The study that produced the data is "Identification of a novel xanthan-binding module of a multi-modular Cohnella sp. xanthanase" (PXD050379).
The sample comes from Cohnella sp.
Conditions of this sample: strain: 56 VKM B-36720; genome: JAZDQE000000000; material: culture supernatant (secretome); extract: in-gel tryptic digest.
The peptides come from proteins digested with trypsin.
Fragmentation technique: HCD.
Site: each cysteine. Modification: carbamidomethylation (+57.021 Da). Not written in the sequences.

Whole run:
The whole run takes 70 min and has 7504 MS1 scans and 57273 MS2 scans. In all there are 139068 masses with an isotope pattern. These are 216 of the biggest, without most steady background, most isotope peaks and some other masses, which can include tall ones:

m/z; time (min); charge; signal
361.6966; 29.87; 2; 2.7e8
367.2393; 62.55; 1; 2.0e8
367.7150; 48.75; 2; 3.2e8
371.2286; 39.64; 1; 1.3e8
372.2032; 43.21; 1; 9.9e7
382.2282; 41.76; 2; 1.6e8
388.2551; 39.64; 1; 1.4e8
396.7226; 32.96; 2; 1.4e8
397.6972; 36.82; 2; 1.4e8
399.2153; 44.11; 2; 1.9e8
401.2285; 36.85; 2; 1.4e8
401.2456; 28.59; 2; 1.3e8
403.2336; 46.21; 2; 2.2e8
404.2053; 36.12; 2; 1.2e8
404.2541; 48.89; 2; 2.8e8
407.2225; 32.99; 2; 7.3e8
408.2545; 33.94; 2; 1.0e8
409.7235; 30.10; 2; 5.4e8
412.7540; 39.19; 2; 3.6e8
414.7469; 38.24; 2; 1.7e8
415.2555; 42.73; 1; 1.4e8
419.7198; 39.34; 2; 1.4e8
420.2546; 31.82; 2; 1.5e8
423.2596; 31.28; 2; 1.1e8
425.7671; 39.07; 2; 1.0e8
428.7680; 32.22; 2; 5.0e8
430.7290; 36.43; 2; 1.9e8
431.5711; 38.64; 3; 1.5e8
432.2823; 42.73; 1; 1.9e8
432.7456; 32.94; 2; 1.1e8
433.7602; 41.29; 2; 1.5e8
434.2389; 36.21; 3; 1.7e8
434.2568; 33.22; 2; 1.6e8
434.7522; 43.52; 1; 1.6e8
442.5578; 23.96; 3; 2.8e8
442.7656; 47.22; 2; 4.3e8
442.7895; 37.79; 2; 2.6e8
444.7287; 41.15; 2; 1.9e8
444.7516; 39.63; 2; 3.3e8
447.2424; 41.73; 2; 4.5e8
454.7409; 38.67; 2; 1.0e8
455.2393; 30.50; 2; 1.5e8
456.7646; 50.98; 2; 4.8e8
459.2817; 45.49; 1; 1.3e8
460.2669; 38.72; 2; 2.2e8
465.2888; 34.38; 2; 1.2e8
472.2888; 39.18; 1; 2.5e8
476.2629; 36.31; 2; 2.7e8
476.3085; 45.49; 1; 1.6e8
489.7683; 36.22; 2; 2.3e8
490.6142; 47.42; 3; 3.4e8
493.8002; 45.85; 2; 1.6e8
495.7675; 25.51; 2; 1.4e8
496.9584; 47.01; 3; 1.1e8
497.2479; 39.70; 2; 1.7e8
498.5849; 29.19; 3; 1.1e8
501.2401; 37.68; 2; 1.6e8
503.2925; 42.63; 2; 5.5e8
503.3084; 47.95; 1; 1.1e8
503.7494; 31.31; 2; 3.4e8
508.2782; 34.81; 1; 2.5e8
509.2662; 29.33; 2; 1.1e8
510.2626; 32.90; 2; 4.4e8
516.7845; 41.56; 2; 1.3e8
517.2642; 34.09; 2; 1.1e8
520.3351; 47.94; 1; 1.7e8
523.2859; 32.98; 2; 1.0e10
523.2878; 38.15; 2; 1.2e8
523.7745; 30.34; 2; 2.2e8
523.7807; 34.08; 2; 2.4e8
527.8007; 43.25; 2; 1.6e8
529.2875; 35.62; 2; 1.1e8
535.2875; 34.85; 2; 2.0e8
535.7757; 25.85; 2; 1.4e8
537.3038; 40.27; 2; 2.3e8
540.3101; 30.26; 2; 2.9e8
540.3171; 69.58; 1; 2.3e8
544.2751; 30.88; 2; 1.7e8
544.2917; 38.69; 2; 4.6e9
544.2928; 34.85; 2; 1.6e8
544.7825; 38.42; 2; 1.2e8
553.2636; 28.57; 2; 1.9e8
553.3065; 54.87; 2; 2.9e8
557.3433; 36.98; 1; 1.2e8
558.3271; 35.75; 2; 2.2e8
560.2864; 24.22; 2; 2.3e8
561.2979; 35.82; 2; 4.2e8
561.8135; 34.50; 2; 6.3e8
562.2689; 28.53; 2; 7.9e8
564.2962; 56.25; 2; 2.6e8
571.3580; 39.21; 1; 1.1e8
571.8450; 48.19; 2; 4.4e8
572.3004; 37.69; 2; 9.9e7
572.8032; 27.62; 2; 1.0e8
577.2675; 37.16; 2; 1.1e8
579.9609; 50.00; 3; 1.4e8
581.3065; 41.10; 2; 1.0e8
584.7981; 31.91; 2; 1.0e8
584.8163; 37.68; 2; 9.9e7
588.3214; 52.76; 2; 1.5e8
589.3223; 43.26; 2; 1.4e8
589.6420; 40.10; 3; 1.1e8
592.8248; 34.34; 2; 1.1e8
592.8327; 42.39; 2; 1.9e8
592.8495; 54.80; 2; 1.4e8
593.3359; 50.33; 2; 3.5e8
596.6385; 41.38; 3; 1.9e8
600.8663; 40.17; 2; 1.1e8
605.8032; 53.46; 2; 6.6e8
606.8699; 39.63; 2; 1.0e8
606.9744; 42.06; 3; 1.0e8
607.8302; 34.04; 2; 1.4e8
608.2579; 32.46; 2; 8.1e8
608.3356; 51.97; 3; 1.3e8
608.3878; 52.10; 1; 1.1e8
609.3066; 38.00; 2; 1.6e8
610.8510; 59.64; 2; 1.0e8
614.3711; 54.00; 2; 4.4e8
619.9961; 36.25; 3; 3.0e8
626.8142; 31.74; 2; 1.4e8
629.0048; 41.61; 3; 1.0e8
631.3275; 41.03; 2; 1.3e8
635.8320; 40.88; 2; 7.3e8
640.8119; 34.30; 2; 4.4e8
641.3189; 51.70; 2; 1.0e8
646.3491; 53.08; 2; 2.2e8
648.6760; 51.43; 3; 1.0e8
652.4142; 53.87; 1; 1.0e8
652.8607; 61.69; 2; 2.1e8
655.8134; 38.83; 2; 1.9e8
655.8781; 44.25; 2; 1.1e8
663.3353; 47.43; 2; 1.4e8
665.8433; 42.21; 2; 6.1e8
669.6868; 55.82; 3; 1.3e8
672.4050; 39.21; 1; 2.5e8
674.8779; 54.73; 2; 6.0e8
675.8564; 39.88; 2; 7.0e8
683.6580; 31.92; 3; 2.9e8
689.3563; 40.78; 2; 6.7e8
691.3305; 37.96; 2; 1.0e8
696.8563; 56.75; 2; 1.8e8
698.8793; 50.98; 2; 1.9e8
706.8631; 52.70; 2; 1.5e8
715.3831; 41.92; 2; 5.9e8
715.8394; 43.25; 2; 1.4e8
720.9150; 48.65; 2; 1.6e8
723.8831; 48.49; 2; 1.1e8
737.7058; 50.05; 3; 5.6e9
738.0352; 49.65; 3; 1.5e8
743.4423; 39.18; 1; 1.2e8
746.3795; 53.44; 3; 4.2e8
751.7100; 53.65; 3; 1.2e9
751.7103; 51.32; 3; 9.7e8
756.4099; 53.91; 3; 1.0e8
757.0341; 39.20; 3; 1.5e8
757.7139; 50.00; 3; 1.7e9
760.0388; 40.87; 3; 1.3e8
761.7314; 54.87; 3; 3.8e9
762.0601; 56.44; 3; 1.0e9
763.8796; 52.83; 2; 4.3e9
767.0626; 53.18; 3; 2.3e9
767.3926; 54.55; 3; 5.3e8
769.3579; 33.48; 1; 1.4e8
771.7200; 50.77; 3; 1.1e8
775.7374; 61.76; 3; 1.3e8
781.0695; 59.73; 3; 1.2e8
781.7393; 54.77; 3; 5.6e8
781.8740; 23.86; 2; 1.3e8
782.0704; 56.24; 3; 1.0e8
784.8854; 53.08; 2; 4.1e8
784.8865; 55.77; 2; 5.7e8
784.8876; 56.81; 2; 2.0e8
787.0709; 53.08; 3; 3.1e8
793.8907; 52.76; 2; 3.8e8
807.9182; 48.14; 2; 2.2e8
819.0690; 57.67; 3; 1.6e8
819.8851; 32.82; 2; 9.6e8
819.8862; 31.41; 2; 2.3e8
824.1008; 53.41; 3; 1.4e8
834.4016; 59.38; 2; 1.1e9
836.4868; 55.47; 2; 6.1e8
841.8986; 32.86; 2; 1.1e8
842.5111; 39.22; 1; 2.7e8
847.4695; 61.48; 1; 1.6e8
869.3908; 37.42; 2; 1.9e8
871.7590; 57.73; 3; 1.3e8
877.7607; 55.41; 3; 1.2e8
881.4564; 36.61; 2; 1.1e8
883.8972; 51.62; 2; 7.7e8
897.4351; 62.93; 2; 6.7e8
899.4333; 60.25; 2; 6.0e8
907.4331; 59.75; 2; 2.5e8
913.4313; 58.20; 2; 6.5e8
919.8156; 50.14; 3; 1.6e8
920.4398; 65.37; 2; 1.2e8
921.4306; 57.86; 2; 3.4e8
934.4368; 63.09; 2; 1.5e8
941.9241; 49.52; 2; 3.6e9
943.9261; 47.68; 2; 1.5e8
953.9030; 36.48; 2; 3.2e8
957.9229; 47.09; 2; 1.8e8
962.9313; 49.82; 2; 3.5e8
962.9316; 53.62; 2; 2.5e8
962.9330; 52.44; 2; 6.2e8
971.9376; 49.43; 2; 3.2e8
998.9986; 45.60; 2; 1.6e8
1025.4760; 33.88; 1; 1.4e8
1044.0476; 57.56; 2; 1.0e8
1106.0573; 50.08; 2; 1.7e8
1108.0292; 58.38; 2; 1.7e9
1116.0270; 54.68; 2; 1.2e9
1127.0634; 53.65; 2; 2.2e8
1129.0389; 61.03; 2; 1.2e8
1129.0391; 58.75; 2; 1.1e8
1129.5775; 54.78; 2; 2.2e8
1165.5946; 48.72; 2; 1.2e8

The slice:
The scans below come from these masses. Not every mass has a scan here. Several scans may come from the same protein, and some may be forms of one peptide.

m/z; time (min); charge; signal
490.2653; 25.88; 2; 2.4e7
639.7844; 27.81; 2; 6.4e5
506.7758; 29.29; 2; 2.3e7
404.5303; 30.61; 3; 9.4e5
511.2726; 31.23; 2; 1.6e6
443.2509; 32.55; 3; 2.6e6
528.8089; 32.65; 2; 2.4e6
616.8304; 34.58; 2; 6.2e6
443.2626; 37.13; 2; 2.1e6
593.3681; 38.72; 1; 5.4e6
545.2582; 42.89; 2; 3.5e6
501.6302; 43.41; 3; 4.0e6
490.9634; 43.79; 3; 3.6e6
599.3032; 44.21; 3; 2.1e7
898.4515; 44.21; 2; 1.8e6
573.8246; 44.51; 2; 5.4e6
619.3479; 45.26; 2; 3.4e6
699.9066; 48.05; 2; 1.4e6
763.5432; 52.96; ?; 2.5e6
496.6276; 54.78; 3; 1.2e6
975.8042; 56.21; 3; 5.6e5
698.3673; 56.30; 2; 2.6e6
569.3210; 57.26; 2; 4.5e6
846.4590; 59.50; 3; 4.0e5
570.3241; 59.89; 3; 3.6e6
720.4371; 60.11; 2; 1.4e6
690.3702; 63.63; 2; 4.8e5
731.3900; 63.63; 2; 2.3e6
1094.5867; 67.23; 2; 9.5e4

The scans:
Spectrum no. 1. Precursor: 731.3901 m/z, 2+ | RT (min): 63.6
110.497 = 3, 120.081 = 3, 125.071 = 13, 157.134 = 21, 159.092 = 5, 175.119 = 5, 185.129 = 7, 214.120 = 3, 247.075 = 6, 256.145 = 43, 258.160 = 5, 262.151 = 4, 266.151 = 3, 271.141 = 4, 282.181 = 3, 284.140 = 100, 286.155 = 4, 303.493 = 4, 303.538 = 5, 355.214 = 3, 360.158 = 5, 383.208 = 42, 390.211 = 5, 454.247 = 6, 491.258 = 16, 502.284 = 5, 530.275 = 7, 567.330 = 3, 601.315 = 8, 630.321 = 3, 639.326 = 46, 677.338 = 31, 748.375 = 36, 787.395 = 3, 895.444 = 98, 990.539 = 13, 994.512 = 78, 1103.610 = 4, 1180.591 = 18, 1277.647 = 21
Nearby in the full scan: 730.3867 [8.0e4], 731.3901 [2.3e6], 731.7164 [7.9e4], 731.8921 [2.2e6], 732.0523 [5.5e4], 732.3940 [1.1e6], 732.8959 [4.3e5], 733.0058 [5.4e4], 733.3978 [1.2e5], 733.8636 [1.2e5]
Explained peaks: y1 +R 175.119, y2 +S 262.151, y3 +Q 390.211, y4 +T 491.258, y5 +W 677.338, y6 +A 748.375, y7 +F 895.444, y8 +V 994.512, y9 +W 1180.591, y10 +P 1277.647, y10(2+) 639.326, b2 +AI 185.129, b3 +P 282.181, b5 +WV 567.330, y10-18(2+) 630.321, a2 157.134, int(PW-28) 256.145, int(WV-28) 258.160, int(PW) 284.140, int(WV) 286.155, int(PWV) 383.208, int(PWVF) 530.275, int(PWVFA) 601.315, int(PWVFAW) 787.395, imm(F) 120.081, imm(W) 159.092
Suggested sequence: AIPWVFAWTQSR - 0.99
From: Phosphoenolpyruvate carboxylase (ppc, A0ABT6TCB8, Cohnella hashimotonis)

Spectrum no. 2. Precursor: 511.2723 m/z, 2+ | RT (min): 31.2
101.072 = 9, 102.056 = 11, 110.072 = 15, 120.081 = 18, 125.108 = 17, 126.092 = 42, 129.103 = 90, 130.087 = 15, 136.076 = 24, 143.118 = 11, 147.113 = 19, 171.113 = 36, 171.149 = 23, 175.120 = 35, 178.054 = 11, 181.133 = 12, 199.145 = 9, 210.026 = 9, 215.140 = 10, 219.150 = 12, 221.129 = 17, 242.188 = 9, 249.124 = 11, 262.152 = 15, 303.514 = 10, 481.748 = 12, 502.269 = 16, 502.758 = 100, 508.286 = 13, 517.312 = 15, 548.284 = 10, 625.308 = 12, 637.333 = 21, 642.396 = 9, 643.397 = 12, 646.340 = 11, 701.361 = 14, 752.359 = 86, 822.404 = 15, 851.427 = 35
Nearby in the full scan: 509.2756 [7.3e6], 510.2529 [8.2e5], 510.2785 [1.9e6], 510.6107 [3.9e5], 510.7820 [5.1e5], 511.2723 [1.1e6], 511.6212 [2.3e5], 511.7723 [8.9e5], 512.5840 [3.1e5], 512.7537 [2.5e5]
Explained peaks: y1 +R 175.120, y4 +AVY 508.286, y5 +E 637.333, y6 +D 752.359, y7 +V 851.427, b1 +(+42.01)-K 171.113, a1 143.118, a2 242.188, precursor-18(2+) 502.269, precursor-17(2+) 502.758, imm(E) 102.056, imm(Y) 136.076
Suggested sequence: (+42.01)-KVDEAVYR - 0.90
From: BMP family ABC transporter substrate-binding protein (KB449_10020, A0ABT6TEX5, Cohnella hashimotonis)

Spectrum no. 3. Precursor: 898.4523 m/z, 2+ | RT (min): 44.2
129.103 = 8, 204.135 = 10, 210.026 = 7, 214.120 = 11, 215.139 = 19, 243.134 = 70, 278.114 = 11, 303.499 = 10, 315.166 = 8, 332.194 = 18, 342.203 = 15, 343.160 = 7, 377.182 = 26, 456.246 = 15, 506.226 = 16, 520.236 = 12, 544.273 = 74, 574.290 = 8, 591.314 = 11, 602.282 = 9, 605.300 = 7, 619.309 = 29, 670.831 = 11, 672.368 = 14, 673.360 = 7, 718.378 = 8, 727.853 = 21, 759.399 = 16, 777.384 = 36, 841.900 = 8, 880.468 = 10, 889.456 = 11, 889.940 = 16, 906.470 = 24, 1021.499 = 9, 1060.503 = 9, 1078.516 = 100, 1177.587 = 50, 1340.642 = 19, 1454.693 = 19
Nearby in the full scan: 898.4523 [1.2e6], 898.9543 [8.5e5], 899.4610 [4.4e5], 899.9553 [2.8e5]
Explained peaks: y2 +GK 204.135, y3 +Q 332.194, y5 +PD 544.273, y6 +K 672.368, y7 +S 759.399, y8 +F 906.470, y9 +D 1021.499, y10 +G 1078.516, y11 +V 1177.587, y12 +Y 1340.642, y12(2+) 670.831, y13 +N 1454.693, y13(2+) 727.853, y14(2+) +V 777.384, y15(2+) +E 841.900, b2 +IE 243.134, b3 +V 342.203, b4 +N 456.246, b5 +Y 619.309, b6 +V 718.378, y1-18 129.103, y3-17 315.166, y10-18 1060.503, b5-17 602.282, a2 215.139, a5 591.314, precursor-17(2+) 889.940, int(VN) 214.120, int(NY) 278.114, int(EVN) 343.160, int(VNY) 377.182, int(EVNY) 506.226
Suggested sequence: IEVNYVGDFSKPDQGK - 0.99
From: BMP family ABC transporter substrate-binding protein (KB449_10020, A0ABT6TEX5, Cohnella hashimotonis)

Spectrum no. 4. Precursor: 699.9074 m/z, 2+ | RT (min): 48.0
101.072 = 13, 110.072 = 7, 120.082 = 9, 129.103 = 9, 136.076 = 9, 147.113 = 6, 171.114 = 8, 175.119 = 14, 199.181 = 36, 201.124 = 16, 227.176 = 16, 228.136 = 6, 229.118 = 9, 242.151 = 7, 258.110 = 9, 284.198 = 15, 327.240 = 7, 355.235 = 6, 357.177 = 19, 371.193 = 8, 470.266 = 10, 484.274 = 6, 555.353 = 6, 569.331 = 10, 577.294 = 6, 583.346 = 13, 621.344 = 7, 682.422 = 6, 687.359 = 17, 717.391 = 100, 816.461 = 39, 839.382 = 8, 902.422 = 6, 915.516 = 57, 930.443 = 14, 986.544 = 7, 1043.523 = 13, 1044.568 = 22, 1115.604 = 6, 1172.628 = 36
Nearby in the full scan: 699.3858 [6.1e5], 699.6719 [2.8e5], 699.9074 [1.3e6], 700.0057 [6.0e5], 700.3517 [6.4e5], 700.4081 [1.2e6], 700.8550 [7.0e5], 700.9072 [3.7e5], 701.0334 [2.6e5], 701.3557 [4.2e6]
Explained peaks: y1 +R 175.119, y7 717.391, y8 +V 816.461, y10 +EV 1044.568, y11 +A 1115.604, y12 +G 1172.628, b2 +LL 227.176, b3 +G 284.198, b4 +A 355.235, b5 +E 484.274, b6 +V 583.346, b7 +V 682.422, a2 199.181, a4 327.240, a6 555.353, int(LG) 171.114, int(VT) 201.124, int(EV) 229.118, int(LGA) 242.151, int(GAE) 258.110, int(GAEV) 357.177, int(LGAE) 371.193
Suggested sequence: LLGAEVVPVTSGTR - 0.99
From: Tryptophan synthase beta chain (trpB, A0ABT6TFM1, Cohnella hashimotonis)

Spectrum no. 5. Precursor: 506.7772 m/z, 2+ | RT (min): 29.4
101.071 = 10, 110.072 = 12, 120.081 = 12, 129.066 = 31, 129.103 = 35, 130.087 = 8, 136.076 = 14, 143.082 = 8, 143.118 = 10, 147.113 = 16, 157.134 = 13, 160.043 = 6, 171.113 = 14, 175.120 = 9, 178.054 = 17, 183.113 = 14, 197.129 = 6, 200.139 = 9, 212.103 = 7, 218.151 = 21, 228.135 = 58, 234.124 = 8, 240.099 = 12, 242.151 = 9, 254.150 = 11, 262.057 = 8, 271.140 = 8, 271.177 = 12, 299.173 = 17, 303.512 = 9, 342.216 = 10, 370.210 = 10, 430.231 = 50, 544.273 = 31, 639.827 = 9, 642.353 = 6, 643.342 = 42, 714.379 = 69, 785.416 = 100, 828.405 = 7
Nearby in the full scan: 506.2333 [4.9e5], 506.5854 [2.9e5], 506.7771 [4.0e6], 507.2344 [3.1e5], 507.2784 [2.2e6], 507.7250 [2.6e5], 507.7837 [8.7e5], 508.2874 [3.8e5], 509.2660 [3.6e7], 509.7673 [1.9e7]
Explained peaks: y1 +K 147.113, y2 +A 218.151, y4 +PD 430.231, y5 +N 544.273, y6 +V 643.342, y7 +A 714.379, y8 +A 785.416, b2 +AG 129.066, b3 +V 228.135, b4 +A 299.173, b5 +A 370.210, y1-18 129.103, y1-17 130.087, a2 101.071, a3 200.139, a4 271.177, a5 342.216, int(AA) 143.082, int(VA-28) 143.118, int(VA) 171.113, int(NP) 212.103, int(VAA) 242.151
Suggested sequence: AGVAAVNPDAK - 0.99
From: a variant or close relative of BMP family ABC transporter substrate-binding protein (KB449_10020, A0ABT6TEX5, Cohnella hashimotonis)

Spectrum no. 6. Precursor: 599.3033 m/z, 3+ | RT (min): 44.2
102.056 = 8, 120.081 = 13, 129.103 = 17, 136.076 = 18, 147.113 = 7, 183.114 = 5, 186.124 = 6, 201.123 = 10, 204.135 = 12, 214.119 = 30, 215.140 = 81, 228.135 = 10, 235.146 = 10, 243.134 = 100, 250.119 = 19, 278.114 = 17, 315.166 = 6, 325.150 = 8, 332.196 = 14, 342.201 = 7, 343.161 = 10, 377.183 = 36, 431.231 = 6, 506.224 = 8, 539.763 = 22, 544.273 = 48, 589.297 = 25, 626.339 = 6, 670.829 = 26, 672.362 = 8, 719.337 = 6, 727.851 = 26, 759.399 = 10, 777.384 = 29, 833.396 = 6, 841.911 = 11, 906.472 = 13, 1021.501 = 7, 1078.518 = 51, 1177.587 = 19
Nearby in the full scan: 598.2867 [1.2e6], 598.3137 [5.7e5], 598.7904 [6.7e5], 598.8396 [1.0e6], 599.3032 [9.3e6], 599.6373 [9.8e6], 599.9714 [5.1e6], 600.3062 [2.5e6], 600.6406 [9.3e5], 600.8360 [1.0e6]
Same neutral mass as scan 3, in a different charge state and at about the same time. Recurring here: scan 3's y8, y9, y10, y11, y12(2+), y13(2+), y14(2+) and y15(2+).
Explained peaks: y1 +K 147.113, y2 +G 204.135, y3 +Q 332.196, y5 +PD 544.273, y7 +SK 759.399, y8 +F 906.472, y9 +D 1021.501, y10 +G 1078.518, y10(2+) 539.763, y11 +V 1177.587, y11(2+) 589.297, y12(2+) +Y 670.829, y13(2+) +N 727.851, y14(2+) +V 777.384, y15(2+) +E 841.911, b2 +IE 243.134, b3 +V 342.201, y1-18 129.103, y2-18 186.124, y3-17 315.166, y13-17(2+) 719.337, y15-17(2+) 833.396, a2 215.140, int(VN) 214.119, int(NY-28) 250.119, int(NY) 278.114, int(EVN-18) 325.150, int(EVN) 343.161, int(VNY) 377.183, int(EVNY) 506.224, imm(E) 102.056, imm(F) 120.081, imm(Y) 136.076
Suggested sequence: IEVNYVGDFSKPDQGK - 0.99
From: BMP family ABC transporter substrate-binding protein (KB449_10020, A0ABT6TEX5, Cohnella hashimotonis)

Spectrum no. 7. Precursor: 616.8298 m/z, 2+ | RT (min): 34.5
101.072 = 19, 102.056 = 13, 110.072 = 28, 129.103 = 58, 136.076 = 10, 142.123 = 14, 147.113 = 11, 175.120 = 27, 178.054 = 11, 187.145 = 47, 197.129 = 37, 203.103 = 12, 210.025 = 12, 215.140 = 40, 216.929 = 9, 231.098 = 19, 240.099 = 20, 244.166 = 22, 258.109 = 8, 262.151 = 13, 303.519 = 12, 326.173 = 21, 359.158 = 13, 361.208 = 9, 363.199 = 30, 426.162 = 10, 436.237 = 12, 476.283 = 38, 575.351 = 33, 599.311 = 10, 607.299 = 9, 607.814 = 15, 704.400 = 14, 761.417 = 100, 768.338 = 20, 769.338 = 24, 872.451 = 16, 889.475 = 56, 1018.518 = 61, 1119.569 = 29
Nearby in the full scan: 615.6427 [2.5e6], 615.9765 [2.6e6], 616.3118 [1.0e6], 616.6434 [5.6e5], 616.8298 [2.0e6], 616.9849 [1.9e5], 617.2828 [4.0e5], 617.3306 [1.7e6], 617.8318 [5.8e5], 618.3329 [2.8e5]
Explained peaks: y1 +R 175.120, y2 +S 262.151, y3 +T 363.199, y4 +L 476.283, y5 +V 575.351, y6 +E 704.400, y7 +G 761.417, y8 +Q 889.475, y9 +E 1018.518, y10 +T 1119.569, b2 +IT 215.140, y8-17 872.451, y8-18(2+) 436.237, b2-18 197.129, b3-18 326.173, a2 187.145, int(TE-28) 203.103, int(TE) 231.098, int(EQ-18) 240.099, int(EQ) 258.109, int(TEQ) 359.158, imm(Q) 101.072, imm(E) 102.056
Suggested sequence: ITEQGEVLTSR - 0.99
From: Phosphoenolpyruvate carboxylase (ppc, A0ABT6TCB8, Cohnella hashimotonis)

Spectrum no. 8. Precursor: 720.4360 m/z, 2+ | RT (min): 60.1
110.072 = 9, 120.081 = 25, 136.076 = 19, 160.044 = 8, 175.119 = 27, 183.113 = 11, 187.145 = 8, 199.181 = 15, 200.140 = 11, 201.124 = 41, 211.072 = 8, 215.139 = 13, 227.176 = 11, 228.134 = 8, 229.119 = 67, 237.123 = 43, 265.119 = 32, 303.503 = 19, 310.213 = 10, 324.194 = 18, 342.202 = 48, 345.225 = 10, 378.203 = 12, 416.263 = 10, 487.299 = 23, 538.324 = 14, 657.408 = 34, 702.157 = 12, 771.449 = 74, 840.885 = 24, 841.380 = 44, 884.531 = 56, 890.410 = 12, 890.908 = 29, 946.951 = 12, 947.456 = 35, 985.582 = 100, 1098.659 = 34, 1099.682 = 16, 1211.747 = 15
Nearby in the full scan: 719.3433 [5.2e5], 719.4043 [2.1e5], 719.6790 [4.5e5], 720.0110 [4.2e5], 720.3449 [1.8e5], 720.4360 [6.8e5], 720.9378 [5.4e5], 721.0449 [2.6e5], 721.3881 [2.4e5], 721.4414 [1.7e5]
Explained peaks: y1 +R 175.119, y3 +GL 345.225, y4 +A 416.263, y5 +A 487.299, y7 +GI 657.408, y8 +N 771.449, y9 +I 884.531, y10 +T 985.582, y11 +L 1098.659, y12 +L 1211.747, b2 +EV 229.119, b3 +L 342.202, b3-18 324.194, b5-18 538.324, a2 201.124, int(LT-28) 187.145, int(LL-28) 199.181, int(IN-28) 200.140, int(LT) 215.139, int(LL) 227.176, int(IN) 228.134
Suggested sequence: EVLLTINGIAAGLR - 0.99
From: Phosphoenolpyruvate carboxylase (ppc, A0ABT6TCB8, Cohnella hashimotonis)

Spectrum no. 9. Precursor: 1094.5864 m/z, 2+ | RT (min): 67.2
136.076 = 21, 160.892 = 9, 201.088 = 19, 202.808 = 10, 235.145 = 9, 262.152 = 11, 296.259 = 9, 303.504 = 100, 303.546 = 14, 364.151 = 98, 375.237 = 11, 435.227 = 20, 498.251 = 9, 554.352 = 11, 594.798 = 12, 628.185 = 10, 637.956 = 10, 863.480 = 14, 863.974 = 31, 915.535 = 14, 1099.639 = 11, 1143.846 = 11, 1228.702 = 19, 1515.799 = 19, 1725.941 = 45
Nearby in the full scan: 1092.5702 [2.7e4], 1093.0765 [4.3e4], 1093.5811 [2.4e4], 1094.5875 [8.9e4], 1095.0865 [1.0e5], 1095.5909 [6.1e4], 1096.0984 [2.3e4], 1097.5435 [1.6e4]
Explained peaks: y2 +SR 262.152, y3 +L 375.237, y8 915.535, y10 +AL 1099.639, y11 +E 1228.702, y14 +TDA 1515.799, y16 +PI 1725.941, y16(2+) 863.480, b2 +AE 201.088, b3 +Y 364.151, imm(Y) 136.076
Suggested sequence: AEYVPITDAEALDALQLLSR - 0.90
From: Tryptophan synthase beta chain (trpB, A0ABT6TFM1, Cohnella hashimotonis)

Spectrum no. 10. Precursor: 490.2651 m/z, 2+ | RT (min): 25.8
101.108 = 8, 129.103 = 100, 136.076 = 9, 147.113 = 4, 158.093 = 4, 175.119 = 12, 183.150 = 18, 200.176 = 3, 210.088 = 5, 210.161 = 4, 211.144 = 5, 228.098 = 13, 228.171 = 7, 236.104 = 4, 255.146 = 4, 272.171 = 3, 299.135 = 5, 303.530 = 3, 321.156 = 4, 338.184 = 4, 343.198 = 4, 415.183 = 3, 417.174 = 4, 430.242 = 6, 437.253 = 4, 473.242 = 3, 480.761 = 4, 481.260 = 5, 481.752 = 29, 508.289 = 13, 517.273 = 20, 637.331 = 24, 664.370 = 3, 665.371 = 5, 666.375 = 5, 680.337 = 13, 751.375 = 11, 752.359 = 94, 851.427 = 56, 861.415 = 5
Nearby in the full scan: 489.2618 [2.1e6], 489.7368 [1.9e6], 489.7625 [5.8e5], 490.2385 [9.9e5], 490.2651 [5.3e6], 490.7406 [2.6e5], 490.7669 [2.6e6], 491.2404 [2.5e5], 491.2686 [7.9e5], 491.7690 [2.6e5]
Compared with scan 2, this peptide measures about 42.01 Da lighter. Shared peaks include scan 2's y1, y4, y5, y6 and y7.
Explained peaks: y1 +R 175.119, y2 +Y 338.184, y3 +V 437.253, y4 +A 508.289, y5 +E 637.331, y6 +D 752.359, y7 +V 851.427, b2 +KV 228.171, b3 +D 343.198, y1-17 158.093, y2-17 321.156, b2-18 210.161, b2-17 211.144, a1 101.108, a2 200.176, precursor-18(2+) 481.260, precursor-17(2+) 481.752, int(VDEA) 415.183, imm(Y) 136.076
Suggested sequence: KVDEAVYR - 0.99
From: BMP family ABC transporter substrate-binding protein (KB449_10020, A0ABT6TEX5, Cohnella hashimotonis)

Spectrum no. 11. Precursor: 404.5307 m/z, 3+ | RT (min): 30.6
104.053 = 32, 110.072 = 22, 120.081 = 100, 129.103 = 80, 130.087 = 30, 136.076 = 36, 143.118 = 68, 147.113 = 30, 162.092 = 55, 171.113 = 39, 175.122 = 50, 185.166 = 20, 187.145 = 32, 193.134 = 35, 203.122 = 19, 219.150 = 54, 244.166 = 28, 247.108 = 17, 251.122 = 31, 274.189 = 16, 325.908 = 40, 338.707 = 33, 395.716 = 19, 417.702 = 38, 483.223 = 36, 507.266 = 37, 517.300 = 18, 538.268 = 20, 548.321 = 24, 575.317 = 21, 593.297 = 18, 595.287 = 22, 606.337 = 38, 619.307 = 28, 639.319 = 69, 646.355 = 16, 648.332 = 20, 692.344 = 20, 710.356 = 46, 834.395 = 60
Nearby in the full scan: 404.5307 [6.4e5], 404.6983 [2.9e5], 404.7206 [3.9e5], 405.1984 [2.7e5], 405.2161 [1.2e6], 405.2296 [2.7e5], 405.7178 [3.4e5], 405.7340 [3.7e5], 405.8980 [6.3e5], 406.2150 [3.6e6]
Explained peaks: y1 +R 175.122, y5 648.332, y7 +GE 834.395, y7(2+) 417.702, y8(2+) +M 483.223, a2 219.150, imm(M) 104.053, imm(F) 120.081
Suggested sequence: VFMGEEDTKR - 0.90
From: Tryptophan synthase beta chain (trpB, A0ABT6TFM1, Cohnella hashimotonis)

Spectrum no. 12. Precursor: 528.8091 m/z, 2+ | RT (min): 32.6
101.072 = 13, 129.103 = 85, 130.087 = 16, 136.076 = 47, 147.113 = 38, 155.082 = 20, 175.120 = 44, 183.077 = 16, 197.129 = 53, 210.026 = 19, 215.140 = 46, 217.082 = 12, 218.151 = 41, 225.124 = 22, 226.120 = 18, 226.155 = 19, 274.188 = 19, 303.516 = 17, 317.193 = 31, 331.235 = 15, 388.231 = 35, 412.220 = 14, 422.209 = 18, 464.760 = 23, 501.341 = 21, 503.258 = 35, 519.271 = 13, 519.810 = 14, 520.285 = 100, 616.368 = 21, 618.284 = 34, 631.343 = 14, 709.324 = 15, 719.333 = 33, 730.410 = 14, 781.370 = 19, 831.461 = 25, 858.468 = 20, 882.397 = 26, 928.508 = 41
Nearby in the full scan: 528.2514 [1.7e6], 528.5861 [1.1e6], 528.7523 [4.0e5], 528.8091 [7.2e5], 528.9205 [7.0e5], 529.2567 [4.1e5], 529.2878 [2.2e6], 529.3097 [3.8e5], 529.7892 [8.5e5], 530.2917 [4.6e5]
Explained peaks: y1 +R 175.120, y2 +V 274.188, y5 +IDE 631.343, y6 +V 730.410, y7 +T 831.461, y8 +P 928.508, y8(2+) 464.760, b2 +KP 226.155
Suggested sequence: KPTVIDEVR - 0.65 / KPTVLDEVR - 0.30
From: Phosphoenolpyruvate carboxylase (ppc, A0ABT6TCB8, Cohnella hashimotonis)
Looks chimeric with: QANQDGLLAK (2+, m/z 529.29): y1 147.113, y2 218.151, y3 331.235, y5 501.341, y6 616.368, y8 858.468

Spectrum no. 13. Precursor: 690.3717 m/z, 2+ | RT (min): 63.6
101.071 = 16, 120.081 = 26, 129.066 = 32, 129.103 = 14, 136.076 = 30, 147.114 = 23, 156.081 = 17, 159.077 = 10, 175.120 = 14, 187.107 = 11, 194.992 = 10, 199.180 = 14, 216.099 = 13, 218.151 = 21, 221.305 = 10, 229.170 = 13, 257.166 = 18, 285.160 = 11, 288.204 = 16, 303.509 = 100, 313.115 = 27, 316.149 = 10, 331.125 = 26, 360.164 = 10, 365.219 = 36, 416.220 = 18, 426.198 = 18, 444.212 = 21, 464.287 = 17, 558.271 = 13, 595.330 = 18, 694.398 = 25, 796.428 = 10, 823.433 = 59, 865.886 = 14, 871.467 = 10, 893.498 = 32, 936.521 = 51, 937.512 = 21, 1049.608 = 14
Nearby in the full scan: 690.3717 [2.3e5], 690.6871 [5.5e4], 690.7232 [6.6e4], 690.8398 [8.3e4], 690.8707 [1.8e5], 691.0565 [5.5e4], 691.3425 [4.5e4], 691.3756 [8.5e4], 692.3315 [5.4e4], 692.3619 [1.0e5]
Explained peaks: y1 +K 147.114, y2 +A 218.151, y3 +F 365.219, y4 +V 464.287, y5 +M 595.330, y6 +V 694.398, y7 +E 823.433, y8 +L 936.521, y9 +L 1049.608, b2 +GA 129.066, b3 +S 216.099, b4 +D 331.125, b5 +L 444.212, y1-18 129.103, b4-18 313.115, b5-18 426.198, a2 101.071, int(AS) 159.077, int(SDL) 316.149, imm(F) 120.081
Suggested sequence: GASDLLEVMVFAK - 0.99
From: Phosphoenolpyruvate carboxylase (ppc, A0ABT6TCB8, Cohnella hashimotonis)

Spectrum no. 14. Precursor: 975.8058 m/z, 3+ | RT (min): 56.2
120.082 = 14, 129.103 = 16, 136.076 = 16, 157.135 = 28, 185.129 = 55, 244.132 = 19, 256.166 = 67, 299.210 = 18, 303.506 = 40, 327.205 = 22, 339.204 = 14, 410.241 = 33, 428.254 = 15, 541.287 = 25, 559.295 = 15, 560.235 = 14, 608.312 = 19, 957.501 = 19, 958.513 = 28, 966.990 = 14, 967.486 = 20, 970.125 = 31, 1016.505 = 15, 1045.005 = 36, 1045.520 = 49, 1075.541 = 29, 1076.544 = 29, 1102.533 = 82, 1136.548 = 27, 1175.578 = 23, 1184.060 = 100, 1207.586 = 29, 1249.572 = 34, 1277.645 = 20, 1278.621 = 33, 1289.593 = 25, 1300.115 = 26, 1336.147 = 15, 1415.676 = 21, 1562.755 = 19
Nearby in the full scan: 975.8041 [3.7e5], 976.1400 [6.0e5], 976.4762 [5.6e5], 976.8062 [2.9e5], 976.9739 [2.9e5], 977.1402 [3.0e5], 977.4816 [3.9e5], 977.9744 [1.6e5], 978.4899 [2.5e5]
Explained peaks: y5 608.312, y12 1136.548, y13 +A 1207.586, y14 +A 1278.621, y15 +H 1415.676, y16 +F 1562.755, y21(2+) 1016.505, y22(2+) +G 1045.005, y23(2+) +D 1102.533, y24(2+) +Y 1184.060, y25(2+) +M 1249.572, y26(2+) +T 1300.115, b2 +LA 185.129, b3 +A 256.166, b4 +A 327.205, b5 +T 428.254, b6 +M 559.295, y1-18 129.103, b5-18 410.241, b6-18 541.287, a2 157.135, a4 299.210, precursor-17(3+) 970.125, int(AAT) 244.132, imm(F) 120.082, imm(Y) 136.076
Suggested sequence: LAAATMYDGGADIIFHAAGGSGNGVFNEAK - 0.90
From: BMP family ABC transporter substrate-binding protein (KB449_10020, A0ABT6TEX5, Cohnella hashimotonis)

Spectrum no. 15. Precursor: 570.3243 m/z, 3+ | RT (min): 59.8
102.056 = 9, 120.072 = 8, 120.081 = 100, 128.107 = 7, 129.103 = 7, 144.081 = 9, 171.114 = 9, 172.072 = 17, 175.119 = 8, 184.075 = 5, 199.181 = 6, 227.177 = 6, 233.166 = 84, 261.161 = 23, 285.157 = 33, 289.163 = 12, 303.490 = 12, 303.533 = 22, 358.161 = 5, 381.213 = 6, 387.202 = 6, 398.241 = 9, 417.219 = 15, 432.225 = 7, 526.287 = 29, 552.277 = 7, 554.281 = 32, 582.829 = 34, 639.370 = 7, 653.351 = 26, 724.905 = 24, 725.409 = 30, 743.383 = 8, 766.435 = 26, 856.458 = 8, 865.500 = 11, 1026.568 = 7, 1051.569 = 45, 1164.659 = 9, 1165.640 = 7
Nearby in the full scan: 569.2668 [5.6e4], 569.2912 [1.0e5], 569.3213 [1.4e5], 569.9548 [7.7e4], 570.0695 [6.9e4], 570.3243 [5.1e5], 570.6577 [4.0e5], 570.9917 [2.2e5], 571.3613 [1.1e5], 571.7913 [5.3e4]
Explained peaks: y1 +R 175.119, y3 +GG 289.163, y4 +Q 417.219, y5 +H 554.281, y6 +V 653.351, y7 +L 766.435, y8 +V 865.500, y10 +GE 1051.569, y10(2+) 526.287, y11 +L 1164.659, y11(2+) 582.829, y12(2+) +I 639.370, y14(2+) +GN 724.905, b2 +FL 261.161, b4 +GN 432.225, a2 233.166, int(LG) 171.114, int(GN) 172.072, int(IL-28) 199.181, int(IL) 227.177, int(LGN) 285.157, int(LGNI) 398.241, imm(E) 102.056, imm(F) 120.081, y14(2+)+i 725.409
Suggested sequence: FLGNILGEVLVHQGGR - 0.99
From: Phosphoenolpyruvate carboxylase (ppc, A0ABT6TCB8, Cohnella hashimotonis)

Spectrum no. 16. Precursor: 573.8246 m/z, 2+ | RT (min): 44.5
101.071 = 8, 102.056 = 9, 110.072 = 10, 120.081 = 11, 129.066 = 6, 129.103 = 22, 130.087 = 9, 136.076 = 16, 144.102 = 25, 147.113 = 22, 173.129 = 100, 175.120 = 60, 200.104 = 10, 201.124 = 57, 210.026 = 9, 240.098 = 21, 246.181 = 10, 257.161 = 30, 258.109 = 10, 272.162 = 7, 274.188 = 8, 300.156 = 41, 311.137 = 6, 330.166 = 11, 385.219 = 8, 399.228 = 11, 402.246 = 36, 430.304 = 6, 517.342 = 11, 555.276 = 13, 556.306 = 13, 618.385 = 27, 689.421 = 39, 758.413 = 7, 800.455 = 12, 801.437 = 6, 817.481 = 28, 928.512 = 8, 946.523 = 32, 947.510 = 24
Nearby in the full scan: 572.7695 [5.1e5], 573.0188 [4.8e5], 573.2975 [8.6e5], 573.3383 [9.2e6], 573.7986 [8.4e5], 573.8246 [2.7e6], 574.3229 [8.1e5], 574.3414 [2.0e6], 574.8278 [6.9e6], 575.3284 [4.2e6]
Explained peaks: y1 +K 147.113, y2 +V 246.181, y4 +AL 430.304, y6 +TS 618.385, y7 +A 689.421, y8 +Q 817.481, y9 +E 946.523, b2 +SL 201.124, b3 +E 330.166, y1-18 129.103, y1-17 130.087, y8-17 800.455, y9-18 928.512, a2 173.129, int(QA) 200.104, int(EQ-18) 240.098, int(EQ) 258.109, int(SAL) 272.162, imm(Q) 101.071, imm(E) 102.056
Suggested sequence: SLEQATSALVK - 0.99
From: Phosphoenolpyruvate carboxylase (ppc, A0ABT6TCB8, Cohnella hashimotonis)

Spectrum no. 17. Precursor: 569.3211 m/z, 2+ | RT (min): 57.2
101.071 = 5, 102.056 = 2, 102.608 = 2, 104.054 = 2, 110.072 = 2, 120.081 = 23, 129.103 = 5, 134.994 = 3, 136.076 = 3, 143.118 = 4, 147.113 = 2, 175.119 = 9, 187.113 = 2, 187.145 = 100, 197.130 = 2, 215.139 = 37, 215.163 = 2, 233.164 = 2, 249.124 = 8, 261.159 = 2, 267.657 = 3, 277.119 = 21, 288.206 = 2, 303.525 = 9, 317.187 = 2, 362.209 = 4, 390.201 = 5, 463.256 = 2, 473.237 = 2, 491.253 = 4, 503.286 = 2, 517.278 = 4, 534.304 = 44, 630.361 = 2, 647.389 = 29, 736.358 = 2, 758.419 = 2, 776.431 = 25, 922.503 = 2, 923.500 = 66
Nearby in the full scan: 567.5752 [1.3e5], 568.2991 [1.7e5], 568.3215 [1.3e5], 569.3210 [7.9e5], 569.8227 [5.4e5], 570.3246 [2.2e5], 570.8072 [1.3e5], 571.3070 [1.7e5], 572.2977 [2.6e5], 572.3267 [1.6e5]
Explained peaks: no assignments
Suggested sequence: no peptide assigned

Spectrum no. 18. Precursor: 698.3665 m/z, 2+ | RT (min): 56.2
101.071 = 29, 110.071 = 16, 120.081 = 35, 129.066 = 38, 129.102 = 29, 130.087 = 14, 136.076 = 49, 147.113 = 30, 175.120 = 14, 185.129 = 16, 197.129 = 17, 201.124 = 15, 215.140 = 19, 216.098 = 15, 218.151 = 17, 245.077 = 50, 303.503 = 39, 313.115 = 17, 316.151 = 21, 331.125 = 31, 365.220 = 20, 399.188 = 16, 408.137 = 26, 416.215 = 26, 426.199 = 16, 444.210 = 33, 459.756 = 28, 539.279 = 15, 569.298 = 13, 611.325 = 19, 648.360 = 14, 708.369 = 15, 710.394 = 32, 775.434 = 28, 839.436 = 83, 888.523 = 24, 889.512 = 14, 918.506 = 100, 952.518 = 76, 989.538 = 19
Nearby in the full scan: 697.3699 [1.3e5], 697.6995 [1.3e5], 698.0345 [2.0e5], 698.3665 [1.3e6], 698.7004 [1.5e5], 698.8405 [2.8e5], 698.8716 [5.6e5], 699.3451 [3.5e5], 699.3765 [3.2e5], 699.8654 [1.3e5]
Compared with scan 13, this peptide measures about 15.99 Da heavier. Shared peaks include scan 13's b2, b3, b4, b5, y1, y2 and y3. Moved by the same mass: that scan's y5 to 611.325, y6 to 710.394, y7 to 839.436, y8 to 952.518.
Explained peaks: y1 +K 147.113, y2 +A 218.151, y3 +F 365.220, y5 +M(+15.99)V 611.325, y6 +V 710.394, y7 +E 839.436, y8 +L 952.518, b2 +GA 129.066, b3 +S 216.098, b4 +D 331.125, b5 +L 444.210, y1-18 129.102, y1-17 130.087, y2-17 201.124, y7-64 775.434, y8-64 888.523, b4-18 313.115, b5-18 426.199, b6-18 539.279, a2 101.071, a5 416.215, int(SDL) 316.151, imm(F) 120.081
Suggested sequence: GASDLLEVM(+15.99)VFAK - 0.99
From: Phosphoenolpyruvate carboxylase (ppc, A0ABT6TCB8, Cohnella hashimotonis)

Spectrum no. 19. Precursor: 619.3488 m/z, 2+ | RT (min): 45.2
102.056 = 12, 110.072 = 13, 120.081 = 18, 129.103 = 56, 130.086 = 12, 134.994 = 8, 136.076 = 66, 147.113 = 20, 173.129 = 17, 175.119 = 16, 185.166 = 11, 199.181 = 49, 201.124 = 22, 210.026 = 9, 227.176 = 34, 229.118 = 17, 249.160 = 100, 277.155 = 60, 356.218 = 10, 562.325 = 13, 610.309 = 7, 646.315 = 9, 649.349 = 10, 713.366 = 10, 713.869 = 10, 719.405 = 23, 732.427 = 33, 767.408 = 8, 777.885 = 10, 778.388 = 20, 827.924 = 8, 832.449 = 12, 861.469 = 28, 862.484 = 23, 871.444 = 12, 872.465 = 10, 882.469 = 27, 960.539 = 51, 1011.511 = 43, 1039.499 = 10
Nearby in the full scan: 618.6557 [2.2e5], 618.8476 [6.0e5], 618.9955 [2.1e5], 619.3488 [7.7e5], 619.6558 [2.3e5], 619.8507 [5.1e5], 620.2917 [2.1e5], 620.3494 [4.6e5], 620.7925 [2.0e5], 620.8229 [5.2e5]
Explained peaks: y1 +R 175.119, y7 719.405, y8 +Y 882.469, y9 +E 1011.511, b2 +IL 227.176, b3 +E 356.218, a2 199.181, imm(E) 102.056, imm(Y) 136.076
Suggested sequence: ILEYTGTLTAR - 0.99
From: Elongation factor 4 (lepA, A0ABT6TIJ1, Cohnella hashimotonis)

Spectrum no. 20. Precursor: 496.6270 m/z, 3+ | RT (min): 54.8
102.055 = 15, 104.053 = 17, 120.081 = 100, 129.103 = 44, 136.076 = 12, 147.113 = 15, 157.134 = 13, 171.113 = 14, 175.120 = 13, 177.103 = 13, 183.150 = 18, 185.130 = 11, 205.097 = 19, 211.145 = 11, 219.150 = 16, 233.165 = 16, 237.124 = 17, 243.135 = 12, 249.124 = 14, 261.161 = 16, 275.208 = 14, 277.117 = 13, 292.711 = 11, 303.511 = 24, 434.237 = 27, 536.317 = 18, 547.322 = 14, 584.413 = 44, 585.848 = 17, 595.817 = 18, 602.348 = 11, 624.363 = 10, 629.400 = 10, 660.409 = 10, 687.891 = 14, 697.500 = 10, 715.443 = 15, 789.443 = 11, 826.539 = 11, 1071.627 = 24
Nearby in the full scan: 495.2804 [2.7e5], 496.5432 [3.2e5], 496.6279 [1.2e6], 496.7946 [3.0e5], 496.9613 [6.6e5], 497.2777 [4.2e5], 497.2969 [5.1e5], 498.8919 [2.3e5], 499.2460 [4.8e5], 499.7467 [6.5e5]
Explained peaks: y1 +K 147.113, y2 +K 275.208, y5 +PVI 584.413, y5(2+) 292.711, y6 +L 697.500, y7 +E 826.539, y10 +GGM 1071.627, y10(2+) 536.317, y11(2+) +V 585.848, y13(2+) +GF 687.891, b2 +IG 171.113, y1-18 129.103, int(GF-28) 177.103, int(LP-28) 183.150, int(GF) 205.097, int(LP) 211.145, int(EL) 243.135, imm(E) 102.055, imm(M) 104.053, imm(F) 120.081
Suggested sequence: IGFVGGMELPVIKK - 0.99
From: BMP family ABC transporter substrate-binding protein (KB449_10020, A0ABT6TEX5, Cohnella hashimotonis)

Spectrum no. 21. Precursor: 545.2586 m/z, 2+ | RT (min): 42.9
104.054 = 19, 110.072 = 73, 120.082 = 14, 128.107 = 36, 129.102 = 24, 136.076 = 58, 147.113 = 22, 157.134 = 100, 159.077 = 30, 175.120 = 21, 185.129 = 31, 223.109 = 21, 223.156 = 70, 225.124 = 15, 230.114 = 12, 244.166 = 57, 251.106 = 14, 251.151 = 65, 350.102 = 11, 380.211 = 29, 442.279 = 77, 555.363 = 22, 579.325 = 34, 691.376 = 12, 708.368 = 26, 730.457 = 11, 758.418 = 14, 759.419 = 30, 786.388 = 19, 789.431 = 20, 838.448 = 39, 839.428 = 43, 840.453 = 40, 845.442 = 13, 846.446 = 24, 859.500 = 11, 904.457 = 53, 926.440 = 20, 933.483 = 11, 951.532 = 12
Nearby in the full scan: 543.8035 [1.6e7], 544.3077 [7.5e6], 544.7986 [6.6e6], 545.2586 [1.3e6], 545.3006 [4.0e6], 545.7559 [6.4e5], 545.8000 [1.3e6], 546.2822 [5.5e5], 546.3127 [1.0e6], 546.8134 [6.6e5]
Explained peaks: y1 +R 175.120, y5 579.325, y6 +E 708.368, y8 +SM 926.440, b2 +YS 251.106, a2 223.109, imm(M) 104.054, imm(Y) 136.076
Suggested sequence: YSMEGIAYR - 0.99
From: Phosphoenolpyruvate carboxylase (ppc, A0ABT6TCB8, Cohnella hashimotonis)

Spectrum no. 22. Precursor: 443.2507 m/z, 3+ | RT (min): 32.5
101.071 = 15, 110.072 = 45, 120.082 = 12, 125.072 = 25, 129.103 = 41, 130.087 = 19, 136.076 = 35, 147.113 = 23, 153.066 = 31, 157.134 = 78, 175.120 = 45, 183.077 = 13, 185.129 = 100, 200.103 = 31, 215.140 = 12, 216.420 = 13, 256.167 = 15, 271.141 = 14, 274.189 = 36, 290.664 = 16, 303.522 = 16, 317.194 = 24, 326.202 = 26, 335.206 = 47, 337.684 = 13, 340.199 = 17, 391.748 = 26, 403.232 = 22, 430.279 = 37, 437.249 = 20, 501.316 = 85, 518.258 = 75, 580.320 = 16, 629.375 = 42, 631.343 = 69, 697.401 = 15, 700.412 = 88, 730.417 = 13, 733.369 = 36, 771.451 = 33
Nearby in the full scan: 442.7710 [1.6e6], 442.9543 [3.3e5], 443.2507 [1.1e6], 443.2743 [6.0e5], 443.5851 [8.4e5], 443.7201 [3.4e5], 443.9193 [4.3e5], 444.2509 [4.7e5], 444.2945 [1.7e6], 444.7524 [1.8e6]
Explained peaks: y1 +R 175.120, y2 +V 274.189, y3 +E 403.232, y4 +D 518.258, y5 +I 631.343, y6 +V 730.417, b6 697.401, b5-18 580.320, b5-18(2+) 290.664, b6-18(2+) 340.199, precursor-18(3+) 437.249
Suggested sequence: DRKPTVIDEVR - 0.65 / DRKPTVLDEVR - 0.30
From: Phosphoenolpyruvate carboxylase (ppc, A0ABT6TCB8, Cohnella hashimotonis)

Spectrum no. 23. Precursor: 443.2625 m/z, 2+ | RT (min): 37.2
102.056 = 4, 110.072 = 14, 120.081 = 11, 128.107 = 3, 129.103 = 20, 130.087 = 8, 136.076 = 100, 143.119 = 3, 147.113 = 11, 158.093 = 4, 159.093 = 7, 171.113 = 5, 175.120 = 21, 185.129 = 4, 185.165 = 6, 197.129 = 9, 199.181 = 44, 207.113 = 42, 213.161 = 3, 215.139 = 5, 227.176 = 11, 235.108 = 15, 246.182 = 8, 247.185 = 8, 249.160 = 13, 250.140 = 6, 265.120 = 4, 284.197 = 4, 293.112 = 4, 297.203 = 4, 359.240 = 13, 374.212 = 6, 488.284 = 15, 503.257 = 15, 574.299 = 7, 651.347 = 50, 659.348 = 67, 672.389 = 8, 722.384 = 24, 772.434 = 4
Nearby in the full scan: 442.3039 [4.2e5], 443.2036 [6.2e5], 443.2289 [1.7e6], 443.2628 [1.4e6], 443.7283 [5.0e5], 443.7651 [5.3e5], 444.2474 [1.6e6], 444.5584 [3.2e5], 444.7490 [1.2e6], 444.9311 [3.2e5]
Explained peaks: y1 +R 175.120, y4 +AAG 374.212, y5 +E 503.257, y7 +GV 659.348, y8 +I 772.434, b2 +LI 227.176, b3 +G 284.197, y1-17 158.093, a2 199.181, imm(E) 102.056
Suggested sequence: LIGVEAAGR - 0.60 / LLGVEAAGR - 0.30
From: Tryptophan synthase beta chain (trpB, A0ABT6TFM1, Cohnella hashimotonis)

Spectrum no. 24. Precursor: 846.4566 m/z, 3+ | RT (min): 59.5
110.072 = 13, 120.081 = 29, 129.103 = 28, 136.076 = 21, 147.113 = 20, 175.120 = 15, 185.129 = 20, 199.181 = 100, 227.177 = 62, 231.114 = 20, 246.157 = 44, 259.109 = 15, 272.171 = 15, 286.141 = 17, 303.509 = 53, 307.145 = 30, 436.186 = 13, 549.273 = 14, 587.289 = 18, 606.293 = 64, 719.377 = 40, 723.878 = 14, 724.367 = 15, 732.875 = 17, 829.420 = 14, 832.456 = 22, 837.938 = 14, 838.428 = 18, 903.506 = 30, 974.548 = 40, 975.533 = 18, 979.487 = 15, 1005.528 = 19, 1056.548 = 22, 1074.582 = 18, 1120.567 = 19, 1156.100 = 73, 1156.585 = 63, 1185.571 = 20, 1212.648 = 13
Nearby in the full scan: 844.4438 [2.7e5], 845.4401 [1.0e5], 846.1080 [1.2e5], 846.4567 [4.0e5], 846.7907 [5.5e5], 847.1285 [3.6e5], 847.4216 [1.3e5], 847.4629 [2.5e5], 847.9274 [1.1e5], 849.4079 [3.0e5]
Explained peaks: y1 +K 147.113, y2 +C 307.145, y3 +E 436.186, y4 +L 549.273, y5 +G 606.293, y6 +L 719.377, y7 +L 832.456, y8 +A 903.506, y9 +A 974.548, y21(2+) 1005.528, y23(2+) +ET 1120.567, y24(2+) +A 1156.100, y25(2+) +I 1212.648, b2 +II 227.177, b16(2+) 732.875, y1-18 129.103, b16-18(2+) 723.878, b16-17(2+) 724.367, a2 199.181, int(IA) 185.129, imm(H) 110.072
Suggested sequence: IIAETGAGQHGVASATVAALLGLECK - 0.99
From: Tryptophan synthase beta chain (trpB, A0ABT6TFM1, Cohnella hashimotonis)

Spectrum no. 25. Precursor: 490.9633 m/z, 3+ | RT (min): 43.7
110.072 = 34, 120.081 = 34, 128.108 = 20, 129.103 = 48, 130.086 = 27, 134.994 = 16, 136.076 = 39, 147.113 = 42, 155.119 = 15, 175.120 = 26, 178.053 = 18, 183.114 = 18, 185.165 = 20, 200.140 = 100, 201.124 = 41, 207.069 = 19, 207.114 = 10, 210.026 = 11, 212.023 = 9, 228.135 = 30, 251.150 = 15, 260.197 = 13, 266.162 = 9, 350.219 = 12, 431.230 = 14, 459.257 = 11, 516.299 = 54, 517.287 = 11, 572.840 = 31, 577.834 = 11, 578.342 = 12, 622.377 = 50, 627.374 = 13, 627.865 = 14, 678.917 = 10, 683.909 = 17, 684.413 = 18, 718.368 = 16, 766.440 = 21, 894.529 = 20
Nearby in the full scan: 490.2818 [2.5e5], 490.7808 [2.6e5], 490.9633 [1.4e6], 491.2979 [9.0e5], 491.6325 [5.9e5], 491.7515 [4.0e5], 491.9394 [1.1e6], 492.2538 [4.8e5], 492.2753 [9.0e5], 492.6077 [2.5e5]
Explained peaks: y1 +K 147.113, y2 +L 260.197, y6 766.440, y7 +K 894.529, y8(2+) +H 516.299, y9(2+) +I 572.840, y10(2+) +V 622.377, y11(2+) +L 678.917, b2 +NL 228.135, y1-18 129.103, y1-17 130.086, a2 200.140, int(IH) 251.150, int(HK) 266.162, int(VIH) 350.219, imm(H) 110.072, imm(Y) 136.076
Suggested sequence: NLVIHKYETLLK - 0.99
From: Phosphoenolpyruvate carboxylase (ppc, A0ABT6TCB8, Cohnella hashimotonis)

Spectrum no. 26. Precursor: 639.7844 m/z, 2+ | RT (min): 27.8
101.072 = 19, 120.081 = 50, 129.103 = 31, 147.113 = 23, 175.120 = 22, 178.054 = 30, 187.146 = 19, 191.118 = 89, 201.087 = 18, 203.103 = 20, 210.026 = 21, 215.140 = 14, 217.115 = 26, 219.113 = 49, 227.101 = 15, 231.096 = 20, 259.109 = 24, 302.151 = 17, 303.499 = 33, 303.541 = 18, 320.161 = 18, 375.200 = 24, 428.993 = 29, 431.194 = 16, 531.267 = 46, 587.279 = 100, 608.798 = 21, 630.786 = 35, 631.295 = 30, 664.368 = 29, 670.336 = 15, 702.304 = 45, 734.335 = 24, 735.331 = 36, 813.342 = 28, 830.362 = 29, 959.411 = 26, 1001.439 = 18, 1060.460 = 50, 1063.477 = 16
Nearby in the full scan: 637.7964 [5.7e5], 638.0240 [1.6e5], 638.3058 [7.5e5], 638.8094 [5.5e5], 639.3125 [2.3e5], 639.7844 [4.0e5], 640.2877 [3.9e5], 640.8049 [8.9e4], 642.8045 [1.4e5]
Explained peaks: y1 +K 147.113, y4 +GNG 375.200, y6 +PD 587.279, y7 +D 702.304, y8 +Q 830.362, y9 +E 959.411, y10 +T 1060.460, b2 +AF 219.113, b3 +T 320.161, y1-18 129.103, y8-17 813.342, b3-18 302.151, b4-18 431.194, a2 191.118, precursor-18(2+) 630.786, int(TE-28) 203.103, int(TE) 231.096, imm(Q) 101.072, imm(F) 120.081
Suggested sequence: AFTEQDPDGNGK - 0.99
From: Putative aldouronate transport system substrate-binding protein (DFP98_111116, A0A3D9JRR3, Cohnella phaseoli)

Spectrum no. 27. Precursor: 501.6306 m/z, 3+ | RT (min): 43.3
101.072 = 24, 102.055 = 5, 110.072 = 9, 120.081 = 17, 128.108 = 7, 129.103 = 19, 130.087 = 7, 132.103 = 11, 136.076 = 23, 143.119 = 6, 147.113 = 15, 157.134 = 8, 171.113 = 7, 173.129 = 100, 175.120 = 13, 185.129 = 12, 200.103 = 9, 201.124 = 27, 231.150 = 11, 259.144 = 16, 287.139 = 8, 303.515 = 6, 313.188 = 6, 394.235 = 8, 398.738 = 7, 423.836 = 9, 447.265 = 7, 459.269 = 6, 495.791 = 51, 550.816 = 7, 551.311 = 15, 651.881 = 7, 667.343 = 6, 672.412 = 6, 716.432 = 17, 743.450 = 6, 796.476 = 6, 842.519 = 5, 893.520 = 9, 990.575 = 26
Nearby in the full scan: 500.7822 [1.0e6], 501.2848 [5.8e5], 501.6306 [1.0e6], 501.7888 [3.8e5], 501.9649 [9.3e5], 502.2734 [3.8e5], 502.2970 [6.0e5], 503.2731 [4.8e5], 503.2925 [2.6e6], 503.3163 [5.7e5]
Explained peaks: y1 +K 147.113, y8 796.476, y8(2+) 398.738, y9 +P 893.520, y9(2+) 447.265, y10 +P 990.575, y10(2+) 495.791, y13(2+) +LAQ 651.881, b2 +SI 201.124, y1-18 129.103, y1-17 130.087, y11-18(2+) 550.816, y11-17(2+) 551.311, a2 173.129, int(IG-28) 143.119, int(LA-28) 157.134, int(IG) 171.113, int(LA) 185.129, int(AQ) 200.103, int(LAQ) 313.188, imm(Q) 101.072, imm(H) 110.072
Suggested sequence: SILAQPPHTIGAGIK - 0.90
From: Phosphoenolpyruvate carboxylase (ppc, A0ABT6TCB8, Cohnella hashimotonis)

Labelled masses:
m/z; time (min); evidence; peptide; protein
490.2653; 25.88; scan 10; KVDEAVYR; BMP family ABC transporter substrate-binding protein (A0ABT6TEX5)
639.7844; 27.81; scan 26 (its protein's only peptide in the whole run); AFTEQDPDGNGK; Putative aldouronate transport system substrate-binding protein (A0A3D9JRR3) (rests on one peptide)
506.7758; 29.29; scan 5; AGVAAVNPDAK; a variant or close relative of BMP family ABC transporter substrate-binding protein (A0ABT6TEX5)
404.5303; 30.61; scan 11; VFMGEEDTKR; trpB
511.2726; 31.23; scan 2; (+42.01)-KVDEAVYR; BMP family ABC transporter substrate-binding protein (A0ABT6TEX5)
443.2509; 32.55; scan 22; DRKPTVIDEVR (I or L uncertain); ppc
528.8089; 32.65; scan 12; KPTVIDEVR (I or L uncertain); ppc
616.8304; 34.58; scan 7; ITEQGEVLTSR; ppc
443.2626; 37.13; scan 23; LIGVEAAGR (I or L uncertain); trpB
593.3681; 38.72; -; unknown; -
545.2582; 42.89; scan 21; YSMEGIAYR; ppc
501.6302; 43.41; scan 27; SILAQPPHTIGAGIK; ppc
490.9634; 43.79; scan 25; NLVIHKYETLLK; ppc
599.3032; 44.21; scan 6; IEVNYVGDFSKPDQGK; BMP family ABC transporter substrate-binding protein (A0ABT6TEX5)
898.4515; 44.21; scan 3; IEVNYVGDFSKPDQGK; BMP family ABC transporter substrate-binding protein (A0ABT6TEX5)
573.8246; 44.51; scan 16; SLEQATSALVK; ppc
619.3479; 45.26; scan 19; ILEYTGTLTAR; lepA
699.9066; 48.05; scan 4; LLGAEVVPVTSGTR; trpB
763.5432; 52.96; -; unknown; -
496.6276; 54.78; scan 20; IGFVGGMELPVIKK; BMP family ABC transporter substrate-binding protein (A0ABT6TEX5)
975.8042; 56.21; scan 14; LAAATMYDGGADIIFHAAGGSGNGVFNEAK; BMP family ABC transporter substrate-binding protein (A0ABT6TEX5)
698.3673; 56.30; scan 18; GASDLLEVM(+15.99)VFAK; ppc
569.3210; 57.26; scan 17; unknown; -
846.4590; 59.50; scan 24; IIAETGAGQHGVASATVAALLGLECK; trpB
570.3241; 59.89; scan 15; FLGNILGEVLVHQGGR; ppc
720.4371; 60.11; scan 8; EVLLTINGIAAGLR; ppc
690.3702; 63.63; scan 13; GASDLLEVMVFAK; ppc
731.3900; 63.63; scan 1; AIPWVFAWTQSR; ppc
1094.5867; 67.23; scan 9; AEYVPITDAEALDALQLLSR; trpB

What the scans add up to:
- Scans 1, 7, 8, 12, 13, 15, 16, 18, 21, 22, 25 and 27: 11 peptides of Phosphoenolpyruvate carboxylase (ppc, A0ABT6TCB8, Cohnella hashimotonis). These scans cover residues 22-37, 207-217, 287-298, 507-519, 635-680, 759-770 and 914-927 of its 930 residues.
- Scans 2, 3, 5, 6, 10, 14 and 20: 5 peptides of BMP family ABC transporter substrate-binding protein (KB449_10020, A0ABT6TEX5, Cohnella hashimotonis) or of its close relatives.
- Scans 4, 9, 11, 23 and 24: 5 peptides of Tryptophan synthase beta chain (trpB, A0ABT6TFM1, Cohnella hashimotonis). These scans cover residues 111-146, 156-169, 257-265 and 327-346 of its 400 residues.